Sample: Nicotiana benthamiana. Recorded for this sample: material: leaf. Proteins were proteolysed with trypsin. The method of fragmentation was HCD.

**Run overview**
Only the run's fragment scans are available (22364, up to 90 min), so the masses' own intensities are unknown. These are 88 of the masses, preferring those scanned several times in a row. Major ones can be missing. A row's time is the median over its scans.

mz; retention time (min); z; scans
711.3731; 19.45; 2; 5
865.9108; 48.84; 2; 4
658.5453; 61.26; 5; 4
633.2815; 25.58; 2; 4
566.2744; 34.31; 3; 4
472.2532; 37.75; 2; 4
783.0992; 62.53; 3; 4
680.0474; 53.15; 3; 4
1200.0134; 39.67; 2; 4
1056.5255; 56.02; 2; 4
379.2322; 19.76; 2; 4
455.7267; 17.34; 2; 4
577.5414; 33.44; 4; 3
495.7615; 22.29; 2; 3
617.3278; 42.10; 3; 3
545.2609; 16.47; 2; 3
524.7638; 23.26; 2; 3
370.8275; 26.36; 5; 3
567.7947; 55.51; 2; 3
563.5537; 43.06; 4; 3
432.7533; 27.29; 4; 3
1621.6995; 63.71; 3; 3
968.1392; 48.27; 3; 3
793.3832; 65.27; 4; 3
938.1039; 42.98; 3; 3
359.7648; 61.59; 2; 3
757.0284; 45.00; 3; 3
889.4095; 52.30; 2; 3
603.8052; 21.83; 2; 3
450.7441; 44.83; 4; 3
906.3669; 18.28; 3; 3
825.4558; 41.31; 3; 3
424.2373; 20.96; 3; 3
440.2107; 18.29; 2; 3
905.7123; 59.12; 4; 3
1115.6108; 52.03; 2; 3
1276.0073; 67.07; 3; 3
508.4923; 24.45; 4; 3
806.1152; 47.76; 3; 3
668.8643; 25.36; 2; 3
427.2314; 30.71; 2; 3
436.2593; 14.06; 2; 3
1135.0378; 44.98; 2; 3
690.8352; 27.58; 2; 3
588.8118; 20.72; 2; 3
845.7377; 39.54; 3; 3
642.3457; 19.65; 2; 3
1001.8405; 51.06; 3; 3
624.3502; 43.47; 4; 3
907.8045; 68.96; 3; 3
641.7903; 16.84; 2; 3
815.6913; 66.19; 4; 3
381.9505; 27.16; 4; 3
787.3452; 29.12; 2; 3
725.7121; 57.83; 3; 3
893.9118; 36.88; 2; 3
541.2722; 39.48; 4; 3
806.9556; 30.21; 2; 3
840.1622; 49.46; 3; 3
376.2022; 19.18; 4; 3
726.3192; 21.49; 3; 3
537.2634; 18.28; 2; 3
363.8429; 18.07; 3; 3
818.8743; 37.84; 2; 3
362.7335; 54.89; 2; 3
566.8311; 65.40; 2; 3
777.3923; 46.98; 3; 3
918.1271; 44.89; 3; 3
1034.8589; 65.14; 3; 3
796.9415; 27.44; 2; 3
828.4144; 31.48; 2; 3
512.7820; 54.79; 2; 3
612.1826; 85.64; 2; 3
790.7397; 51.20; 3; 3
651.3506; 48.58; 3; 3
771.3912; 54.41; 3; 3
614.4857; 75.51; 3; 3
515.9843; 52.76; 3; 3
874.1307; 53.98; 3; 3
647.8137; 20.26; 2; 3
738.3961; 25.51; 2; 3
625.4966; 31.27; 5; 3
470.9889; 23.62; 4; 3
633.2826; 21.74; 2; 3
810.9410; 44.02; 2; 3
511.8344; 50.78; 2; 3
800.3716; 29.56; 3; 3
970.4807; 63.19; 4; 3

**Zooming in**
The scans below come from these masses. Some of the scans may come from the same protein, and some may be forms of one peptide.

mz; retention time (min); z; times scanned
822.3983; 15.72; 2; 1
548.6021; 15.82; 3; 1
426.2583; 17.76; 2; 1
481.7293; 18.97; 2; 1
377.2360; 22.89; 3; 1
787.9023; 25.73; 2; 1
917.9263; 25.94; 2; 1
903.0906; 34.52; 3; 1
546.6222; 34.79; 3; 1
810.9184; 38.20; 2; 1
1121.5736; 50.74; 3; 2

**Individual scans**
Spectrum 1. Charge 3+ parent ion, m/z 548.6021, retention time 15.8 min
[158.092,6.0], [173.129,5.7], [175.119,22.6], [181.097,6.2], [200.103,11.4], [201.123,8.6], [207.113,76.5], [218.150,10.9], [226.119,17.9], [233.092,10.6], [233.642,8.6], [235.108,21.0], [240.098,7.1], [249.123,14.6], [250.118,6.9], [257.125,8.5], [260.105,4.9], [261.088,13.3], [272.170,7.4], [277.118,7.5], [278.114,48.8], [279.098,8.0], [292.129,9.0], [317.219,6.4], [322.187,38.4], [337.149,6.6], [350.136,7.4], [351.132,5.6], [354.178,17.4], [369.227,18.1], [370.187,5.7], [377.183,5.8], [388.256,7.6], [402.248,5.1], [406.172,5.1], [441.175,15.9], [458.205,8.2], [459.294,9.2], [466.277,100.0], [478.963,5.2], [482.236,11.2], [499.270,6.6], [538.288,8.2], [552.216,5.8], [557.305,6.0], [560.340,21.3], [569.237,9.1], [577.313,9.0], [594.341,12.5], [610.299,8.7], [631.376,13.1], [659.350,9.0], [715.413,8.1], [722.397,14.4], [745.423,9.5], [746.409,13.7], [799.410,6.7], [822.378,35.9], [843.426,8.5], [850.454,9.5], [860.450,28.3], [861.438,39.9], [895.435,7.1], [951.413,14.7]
Identified fragments: 175.119 (y1 +R), 272.170 (y2 +P), 369.227 (y3 +P), 466.277 (y4 +P), 233.642 (y4 2+), 594.341 (y5 +Q), 722.397 (y6 +Q), 850.454 (y7 +Q), 538.288 (y9 2+ +PQ), 278.114 (b2 +YN), 441.175 (b3 +Y), 569.237 (b4 +Q), 158.092 (y1-NH3), 577.313 (y5-NH3), 260.105 (b2-H2O), 261.088 (b2-NH3), 552.216 (b4-NH3), 250.118 (a2), 354.178 (int(QPQ)), 406.172 (int(NYQ)), 482.236 (int(QPQQ)), 610.299 (int(PQQQQ))
Ranking:
1. YNYQPQQQQPPPR	0.99

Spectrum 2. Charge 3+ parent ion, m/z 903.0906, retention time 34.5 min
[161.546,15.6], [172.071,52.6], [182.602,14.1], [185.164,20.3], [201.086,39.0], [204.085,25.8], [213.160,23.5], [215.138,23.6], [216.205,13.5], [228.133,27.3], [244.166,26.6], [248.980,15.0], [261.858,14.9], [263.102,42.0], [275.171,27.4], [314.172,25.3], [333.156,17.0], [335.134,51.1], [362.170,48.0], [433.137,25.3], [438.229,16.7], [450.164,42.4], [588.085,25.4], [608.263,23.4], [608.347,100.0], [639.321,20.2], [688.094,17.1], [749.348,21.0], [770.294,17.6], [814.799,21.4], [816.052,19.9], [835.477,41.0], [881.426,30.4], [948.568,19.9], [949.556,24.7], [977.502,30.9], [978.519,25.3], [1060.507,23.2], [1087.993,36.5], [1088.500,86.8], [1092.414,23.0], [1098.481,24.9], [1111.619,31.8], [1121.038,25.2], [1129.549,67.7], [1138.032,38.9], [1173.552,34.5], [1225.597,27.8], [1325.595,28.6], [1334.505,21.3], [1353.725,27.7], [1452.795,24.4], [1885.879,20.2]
Identified fragments: 275.171 (y2 +QK), 608.347 (y5 +PHV), 835.477 (y7 +NL), 948.568 (y8 +L), 1111.619 (y9 +Y), 1353.725 (y11 +QN), 1452.795 (y12 +V), 1129.549 (y18 2+), 172.071 (b2 +NG), 335.134 (b3 +Y), 450.164 (b4 +D), 1092.414 (b9), 1121.038 (y18-NH3 2+), 433.137 (b4-NH3)
Ranking:
1. NGYDPC(+57.02)EQQYVQNYLNLPHVQK	0.99

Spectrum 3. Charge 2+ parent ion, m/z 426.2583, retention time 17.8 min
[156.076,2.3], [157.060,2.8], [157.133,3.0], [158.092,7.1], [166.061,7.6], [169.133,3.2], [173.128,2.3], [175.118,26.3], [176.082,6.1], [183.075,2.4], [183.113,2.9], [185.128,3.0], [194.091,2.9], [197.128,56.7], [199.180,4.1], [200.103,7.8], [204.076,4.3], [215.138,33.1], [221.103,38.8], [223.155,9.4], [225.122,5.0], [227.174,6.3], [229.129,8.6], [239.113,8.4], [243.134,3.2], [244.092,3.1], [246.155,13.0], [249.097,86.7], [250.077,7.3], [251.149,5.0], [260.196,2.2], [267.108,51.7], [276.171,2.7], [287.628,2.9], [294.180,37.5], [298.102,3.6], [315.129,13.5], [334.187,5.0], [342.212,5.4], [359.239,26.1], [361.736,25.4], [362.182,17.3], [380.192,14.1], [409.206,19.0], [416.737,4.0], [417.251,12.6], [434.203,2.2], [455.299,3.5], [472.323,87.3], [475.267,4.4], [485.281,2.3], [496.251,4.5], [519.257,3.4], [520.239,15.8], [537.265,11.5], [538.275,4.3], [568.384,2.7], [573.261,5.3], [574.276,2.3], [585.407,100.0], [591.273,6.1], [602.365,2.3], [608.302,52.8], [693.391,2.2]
Identified fragments: 175.118 (y1 +R), 246.155 (y2 +A), 359.239 (y3 +L), 472.323 (y4 +L), 585.407 (y5 +I), 361.736 (y6 2+ +H), 267.108 (b2 +EH), 380.192 (b3 +I), 158.092 (y1-NH3), 229.129 (y2-NH3), 342.212 (y3-NH3), 455.299 (y4-NH3), 568.384 (y5-NH3), 249.097 (b2-H2O), 362.182 (b3-H2O), 475.267 (b4-H2O), 239.113 (a2), 417.251 (parent-H2O 2+), 157.133 (int(LA-CO)), 185.128 (int(LA)), 199.180 (int(IL-CO)), 223.155 (int(HI-CO)), 227.174 (int(IL)), 251.149 (int(HI))
Ranking:
1. EHILLAR	0.99

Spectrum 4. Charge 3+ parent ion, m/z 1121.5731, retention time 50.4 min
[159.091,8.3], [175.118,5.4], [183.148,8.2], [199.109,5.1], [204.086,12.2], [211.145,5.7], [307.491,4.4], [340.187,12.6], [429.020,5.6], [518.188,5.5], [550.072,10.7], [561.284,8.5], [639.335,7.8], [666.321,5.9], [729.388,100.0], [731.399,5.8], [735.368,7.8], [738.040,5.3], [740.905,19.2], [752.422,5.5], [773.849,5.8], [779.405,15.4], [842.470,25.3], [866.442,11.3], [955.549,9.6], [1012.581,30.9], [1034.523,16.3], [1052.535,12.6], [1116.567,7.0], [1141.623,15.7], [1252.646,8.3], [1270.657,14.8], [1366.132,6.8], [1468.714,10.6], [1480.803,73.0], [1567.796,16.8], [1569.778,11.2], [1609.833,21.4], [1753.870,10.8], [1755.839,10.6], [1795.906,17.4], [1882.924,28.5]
Identified fragments: 175.118 (y1 +R), 729.388 (y6), 842.470 (y7 +L), 955.549 (y8 +L), 1012.581 (y9 +G), 1141.623 (y10 +E), 1270.657 (y11 +E), 1480.803 (y13 +PL), 740.905 (y13 2+), 1609.833 (y14 +E), 1795.906 (y15 +W), 666.321 (b6), 779.405 (b7 +I), 866.442 (b8 +S), 1052.535 (b10 +SV), 1252.646 (b12 +SI), 1468.714 (b14 +TD), 1567.796 (b15 +V), 1753.870 (b16 +W), 1882.924 (b17 +E), 1034.523 (b10-H2O), 561.284 (b11-H2O 2+), 183.148 (int(PL-CO)), 211.145 (int(PL)), 340.187 (int(EPL)), 639.335 (int(PLEEGL)), 159.091 (Imm-W)
Ranking:
1. LHQDTAISSVSITDVWEPLEEGLLPVEQTR	0.70
2. LHQDTAISSVSITDVWEPIEEGLLPVEQTR	0.30
The I/L forms fit the peaks equally well.

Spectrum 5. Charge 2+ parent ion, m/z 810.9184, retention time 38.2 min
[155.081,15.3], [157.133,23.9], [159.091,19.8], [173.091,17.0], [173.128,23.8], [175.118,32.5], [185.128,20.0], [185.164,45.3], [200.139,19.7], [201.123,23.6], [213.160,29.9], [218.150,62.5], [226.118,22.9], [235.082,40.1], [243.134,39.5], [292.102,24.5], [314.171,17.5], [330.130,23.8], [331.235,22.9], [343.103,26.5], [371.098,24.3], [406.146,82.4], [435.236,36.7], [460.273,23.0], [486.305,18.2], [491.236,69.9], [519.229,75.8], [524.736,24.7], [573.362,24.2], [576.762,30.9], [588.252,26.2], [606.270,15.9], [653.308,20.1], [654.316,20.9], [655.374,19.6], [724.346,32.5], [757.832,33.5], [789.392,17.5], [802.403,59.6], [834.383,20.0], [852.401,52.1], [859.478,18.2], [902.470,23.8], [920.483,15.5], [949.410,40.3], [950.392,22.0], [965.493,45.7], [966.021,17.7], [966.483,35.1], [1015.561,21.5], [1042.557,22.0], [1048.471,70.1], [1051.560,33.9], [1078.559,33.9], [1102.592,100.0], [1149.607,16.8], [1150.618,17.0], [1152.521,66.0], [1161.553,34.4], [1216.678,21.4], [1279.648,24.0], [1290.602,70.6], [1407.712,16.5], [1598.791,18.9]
Identified fragments: 218.150 (y2 +AK), 331.235 (y3 +I), 460.273 (y4 +E), 573.362 (y5 +I), 902.470 (y8 +DDV), 1015.561 (y9 +L), 1102.592 (y10 +S), 235.082 (b2 +HN(-17.03)), 292.102 (b3 +G), 406.146 (b4 +N), 519.229 (b5 +I), 606.270 (b6 +S), 834.383 (b8 +LD), 949.410 (b9 +D), 1048.471 (b10 +V), 524.736 (b10 2+), 1161.553 (b11 +I), 1290.602 (b12 +E), 200.139 (y2-H2O), 201.123 (y2-NH3), 588.252 (b6-H2O), 491.236 (a5), 802.403 (parent-NH3 2+), 157.133 (int(IA-CO)), 185.128 (int(IA)), 185.164 (int(VI-CO)), 213.160 (int(VI)), 243.134 (int(IE)), 314.171 (int(EIA)), 330.130 (int(DDV))
Ranking:
1. HN(-17.03)GNISLDDVIEIAK	0.70
2. anything else	0.30

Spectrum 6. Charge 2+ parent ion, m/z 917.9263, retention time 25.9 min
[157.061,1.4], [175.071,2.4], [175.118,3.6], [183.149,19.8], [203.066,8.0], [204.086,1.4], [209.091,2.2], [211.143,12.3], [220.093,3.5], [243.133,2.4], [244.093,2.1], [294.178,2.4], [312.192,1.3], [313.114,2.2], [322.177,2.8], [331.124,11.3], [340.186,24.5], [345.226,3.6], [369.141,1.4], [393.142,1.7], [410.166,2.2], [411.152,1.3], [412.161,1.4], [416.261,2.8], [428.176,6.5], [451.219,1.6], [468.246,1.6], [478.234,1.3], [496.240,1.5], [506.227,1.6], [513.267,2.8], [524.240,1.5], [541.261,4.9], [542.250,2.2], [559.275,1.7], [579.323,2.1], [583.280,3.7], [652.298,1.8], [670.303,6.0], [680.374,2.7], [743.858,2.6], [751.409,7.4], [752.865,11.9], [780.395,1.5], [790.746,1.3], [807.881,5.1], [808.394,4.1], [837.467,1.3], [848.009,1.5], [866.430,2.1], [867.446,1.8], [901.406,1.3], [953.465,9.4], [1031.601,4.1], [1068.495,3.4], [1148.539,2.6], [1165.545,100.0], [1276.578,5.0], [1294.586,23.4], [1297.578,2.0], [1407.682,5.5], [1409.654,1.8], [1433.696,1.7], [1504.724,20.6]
Identified fragments: 175.118 (y1 +R), 345.226 (y3 +GL), 416.261 (y4 +A), 579.323 (y5 +Y), 680.374 (y6 +T), 751.409 (y7 +A), 866.430 (y8 +D), 953.465 (y9 +S), 1068.495 (y10 +N(+0.98)), 1165.545 (y11 +P), 583.280 (y11 2+), 1294.586 (y12 +E), 1407.682 (y13 +I), 1504.724 (y14 +P), 752.865 (y14 2+), 203.066 (b2 +SD), 331.124 (b3 +Q), 428.176 (b4 +P), 541.261 (b5 +I), 670.303 (b6 +E), 1276.578 (y12-H2O), 743.858 (y14-H2O 2+), 313.114 (b3-H2O), 410.166 (b4-H2O), 411.152 (b4-NH3), 652.298 (b6-H2O), 175.071 (a2), 513.267 (a5), 183.149 (int(PI-CO)), 211.143 (int(PI)), 243.133 (int(IE)), 244.093 (int(DQ)), 322.177 (int(PIE-H2O)), 340.186 (int(PIE)), 468.246 (int(QPIE))
Ranking:
1. SDQPIEPN(+0.98)SDATYAGLR	0.99

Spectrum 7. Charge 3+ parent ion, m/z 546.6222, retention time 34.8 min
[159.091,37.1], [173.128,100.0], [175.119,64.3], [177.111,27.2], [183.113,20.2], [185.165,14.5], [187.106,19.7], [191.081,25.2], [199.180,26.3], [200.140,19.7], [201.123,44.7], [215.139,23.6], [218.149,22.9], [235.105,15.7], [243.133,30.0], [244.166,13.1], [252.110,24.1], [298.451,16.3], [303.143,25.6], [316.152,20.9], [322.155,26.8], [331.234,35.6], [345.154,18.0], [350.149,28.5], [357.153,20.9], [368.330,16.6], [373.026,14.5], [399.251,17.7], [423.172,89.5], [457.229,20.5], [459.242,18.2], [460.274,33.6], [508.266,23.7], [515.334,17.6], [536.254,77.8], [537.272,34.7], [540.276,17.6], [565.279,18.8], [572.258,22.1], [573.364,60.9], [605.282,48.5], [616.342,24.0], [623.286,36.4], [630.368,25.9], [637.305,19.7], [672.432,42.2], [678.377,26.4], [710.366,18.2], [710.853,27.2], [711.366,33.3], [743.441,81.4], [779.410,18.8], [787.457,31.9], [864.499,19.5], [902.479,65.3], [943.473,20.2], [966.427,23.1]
Identified fragments: 218.149 (y2 +AK), 331.234 (y3 +I), 460.274 (y4 +E), 573.364 (y5 +I), 672.432 (y6 +V), 787.457 (y7 +D), 902.479 (y8 +D), 252.110 (b2 +HN), 423.172 (b4 +GN), 536.254 (b5 +I), 623.286 (b6 +S), 966.427 (b9 +LDD), 710.853 (b13 2+), 200.140 (y2-H2O), 201.123 (y2-NH3), 605.282 (b6-H2O), 303.143 (b6-H2O 2+), 316.152 (int(SLD)), 457.229 (int(DVIE))
Ranking:
1. HNGNISLDDVIEIAK	0.99

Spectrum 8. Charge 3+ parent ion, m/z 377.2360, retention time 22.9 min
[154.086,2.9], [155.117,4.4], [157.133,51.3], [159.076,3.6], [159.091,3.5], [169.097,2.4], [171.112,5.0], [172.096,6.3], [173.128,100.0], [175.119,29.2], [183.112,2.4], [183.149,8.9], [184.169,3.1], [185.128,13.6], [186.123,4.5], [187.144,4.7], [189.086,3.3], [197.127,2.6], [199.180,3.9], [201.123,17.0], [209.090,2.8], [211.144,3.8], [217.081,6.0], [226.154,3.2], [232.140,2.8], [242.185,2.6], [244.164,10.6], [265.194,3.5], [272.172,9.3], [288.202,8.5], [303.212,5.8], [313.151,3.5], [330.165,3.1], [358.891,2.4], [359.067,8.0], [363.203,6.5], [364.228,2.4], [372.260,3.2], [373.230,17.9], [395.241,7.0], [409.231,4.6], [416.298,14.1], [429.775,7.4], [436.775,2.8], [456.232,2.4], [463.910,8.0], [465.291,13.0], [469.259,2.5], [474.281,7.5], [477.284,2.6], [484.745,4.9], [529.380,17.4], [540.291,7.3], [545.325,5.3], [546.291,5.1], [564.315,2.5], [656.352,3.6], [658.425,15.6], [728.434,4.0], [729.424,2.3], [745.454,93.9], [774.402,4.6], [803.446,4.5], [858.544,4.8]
Identified fragments: 175.119 (y1 +R), 303.212 (y2 +K), 416.298 (y3 +I), 529.380 (y4 +I), 265.194 (y4 2+), 658.425 (y5 +E), 745.454 (y6 +S), 373.230 (y6 2+), 858.544 (y7 +I), 429.775 (y7 2+), 465.291 (y8 2+ +A), 201.123 (b2 +TV), 728.434 (y6-NH3), 364.228 (y6-H2O 2+), 183.112 (b2-H2O), 173.128 (a2), 244.164 (a3), 157.133 (int(AI-CO)), 171.112 (int(VA)), 185.128 (int(AI)), 189.086 (int(SE-CO)), 217.081 (int(SE)), 242.185 (int(IK)), 330.165 (int(ISE))
Ranking:
1. TVAISEIIKR	0.99

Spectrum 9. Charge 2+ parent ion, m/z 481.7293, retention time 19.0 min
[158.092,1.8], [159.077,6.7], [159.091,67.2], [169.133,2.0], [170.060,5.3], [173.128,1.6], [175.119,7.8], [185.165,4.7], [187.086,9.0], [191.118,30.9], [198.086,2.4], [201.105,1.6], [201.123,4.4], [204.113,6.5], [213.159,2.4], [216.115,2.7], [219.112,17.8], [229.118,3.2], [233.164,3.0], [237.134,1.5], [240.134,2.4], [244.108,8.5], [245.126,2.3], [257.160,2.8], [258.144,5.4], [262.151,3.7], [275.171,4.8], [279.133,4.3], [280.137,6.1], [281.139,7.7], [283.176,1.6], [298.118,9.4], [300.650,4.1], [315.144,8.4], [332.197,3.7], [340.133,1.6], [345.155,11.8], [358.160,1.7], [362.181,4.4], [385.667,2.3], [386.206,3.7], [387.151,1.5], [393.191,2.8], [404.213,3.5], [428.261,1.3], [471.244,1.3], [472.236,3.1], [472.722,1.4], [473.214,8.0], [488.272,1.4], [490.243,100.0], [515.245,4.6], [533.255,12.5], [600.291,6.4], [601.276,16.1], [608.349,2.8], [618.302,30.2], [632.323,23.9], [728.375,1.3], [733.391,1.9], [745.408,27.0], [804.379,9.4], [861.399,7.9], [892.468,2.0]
Identified fragments: 175.119 (y1 +R), 262.151 (y2 +S), 393.191 (y3 +M), 490.243 (y4 +P), 618.302 (y5 +Q), 804.379 (y6 +W), 861.399 (y7 +G), 159.077 (b2 +TG), 345.155 (b3 +W), 473.214 (b4 +Q), 158.092 (y1-NH3), 245.126 (y2-NH3), 472.236 (y4-H2O), 600.291 (y5-H2O), 601.276 (y5-NH3), 300.650 (y5-H2O 2+), 472.722 (parent-H2O 2+), 216.115 (int(GW-CO)), 244.108 (int(GW)), 315.144 (int(WQ)), 159.091 (Imm-W)
Ranking:
1. TGWQPMSR	0.99

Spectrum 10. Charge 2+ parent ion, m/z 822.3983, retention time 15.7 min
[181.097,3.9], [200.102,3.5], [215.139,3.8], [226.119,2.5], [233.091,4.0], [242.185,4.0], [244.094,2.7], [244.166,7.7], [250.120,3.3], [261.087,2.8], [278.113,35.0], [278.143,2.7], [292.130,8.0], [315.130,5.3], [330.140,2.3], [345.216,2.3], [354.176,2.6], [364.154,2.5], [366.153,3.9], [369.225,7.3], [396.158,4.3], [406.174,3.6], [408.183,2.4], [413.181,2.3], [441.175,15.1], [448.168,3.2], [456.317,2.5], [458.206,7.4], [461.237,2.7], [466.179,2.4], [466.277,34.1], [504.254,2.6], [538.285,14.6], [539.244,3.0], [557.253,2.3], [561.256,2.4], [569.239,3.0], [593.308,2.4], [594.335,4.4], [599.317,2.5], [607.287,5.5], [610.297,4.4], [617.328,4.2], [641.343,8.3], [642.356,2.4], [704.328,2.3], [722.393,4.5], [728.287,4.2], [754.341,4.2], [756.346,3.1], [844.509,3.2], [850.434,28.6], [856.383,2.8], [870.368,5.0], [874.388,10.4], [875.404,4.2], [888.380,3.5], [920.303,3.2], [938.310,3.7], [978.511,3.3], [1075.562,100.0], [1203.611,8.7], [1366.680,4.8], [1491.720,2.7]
Same neutral mass as scan 1, in a different charge state and at about the same time. Shared peaks include scan 1's b2, b3, b4, y3, y4, y5, y6 and y9 2+.
Identified fragments: 369.225 (y3 +PPR), 466.277 (y4 +P), 594.335 (y5 +Q), 722.393 (y6 +Q), 978.511 (y8 +QQ), 1075.562 (y9 +P), 538.285 (y9 2+), 1203.611 (y10 +Q), 1366.680 (y11 +Y), 278.113 (b2 +YN), 441.175 (b3 +Y), 569.239 (b4 +Q), 261.087 (b2-NH3), 250.120 (a2), 413.181 (a3), 226.119 (int(QP)), 292.130 (int(YQ)), 354.176 (int(QPQ)), 406.174 (int(NYQ)), 610.297 (int(PQQQQ))
Ranking:
1. YNYQPQQQQPPPR	0.99

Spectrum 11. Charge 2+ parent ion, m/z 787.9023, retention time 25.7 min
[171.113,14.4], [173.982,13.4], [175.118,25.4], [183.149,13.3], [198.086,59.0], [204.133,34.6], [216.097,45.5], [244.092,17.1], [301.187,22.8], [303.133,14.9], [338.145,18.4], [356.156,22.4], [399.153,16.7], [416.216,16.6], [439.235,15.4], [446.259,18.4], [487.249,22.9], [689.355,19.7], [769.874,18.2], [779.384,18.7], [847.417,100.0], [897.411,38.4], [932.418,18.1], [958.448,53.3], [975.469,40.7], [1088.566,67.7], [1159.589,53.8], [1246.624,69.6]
Identified fragments: 204.133 (y2 +GK), 446.259 (y4 +EI), 847.417 (y8), 975.469 (y9 +Q), 1088.566 (y10 +L), 1159.589 (y11 +A), 1246.624 (y12 +S), 216.097 (b3 +GSA), 416.216 (b5 +LS), 487.249 (b6 +A), 958.448 (y9-NH3), 198.086 (b3-H2O), 779.384 (parent-NH3 2+), 171.113 (int(IG)), 244.092 (int(NE))
Ranking:
1. GSALSALQGTNEEIGK	0.99

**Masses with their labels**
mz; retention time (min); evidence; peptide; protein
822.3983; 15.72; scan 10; YNYQPQQQQPPPR; a variant or close relative of Ribonuclease P protein subunit p25-like protein (A0A1U7WX88)
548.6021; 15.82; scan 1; YNYQPQQQQPPPR; a variant or close relative of Ribonuclease P protein subunit p25-like protein (A0A1U7WX88)
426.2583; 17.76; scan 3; EHILLAR; Elongation factor Tu (A0A1U7W4S3)
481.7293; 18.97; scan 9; TGWQPMSR; Expansin (A0A1U7XSW7)
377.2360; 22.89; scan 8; TVAISEIIKR; Ribonuclease P protein subunit p25-like protein (A0A1U7WX88)
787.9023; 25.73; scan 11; GSALSALQGTNEEIGK; Elongation factor Tu (A0A1U7W4S3)
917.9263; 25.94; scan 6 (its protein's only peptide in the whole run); SDQPIEPN(+0.98)SDATYAGLR; Uncharacterized protein LOC104233745 isoform X1 (A0A1U7XEV8) (rests on one peptide)
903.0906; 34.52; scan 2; NGYDPC(+57.02)EQQYVQNYLNLPHVQK; Carboxypeptidase (A0A1U7XUK4)
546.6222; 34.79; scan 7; HNGNISLDDVIEIAK; 60S ribosomal protein L12 (A0A1U7VUF9)
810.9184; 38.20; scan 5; HN(-17.03)GNISLDDVIEIAK (uncertain); 60S ribosomal protein L12 (A0A1U7VUF9), if the peptide is right
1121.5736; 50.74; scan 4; LHQDTAISSVSITDVWEPLEEGLLPVEQTR (I or L uncertain); Ribonuclease P protein subunit p25-like protein (A0A1U7WX88)

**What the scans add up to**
- Scans 1, 4, 8 and 10: 3 peptides of Ribonuclease P protein subunit p25-like protein (LOC104232950, A0A1U7WX88, Nicotiana sylvestris) or of its close relatives.
- Scans 3 and 11: 2 peptides of Elongation factor Tu (LOC104224984, A0A1U7W4S3, Nicotiana sylvestris). These scans cover residues 171-177 and 226-241 of its 450 residues.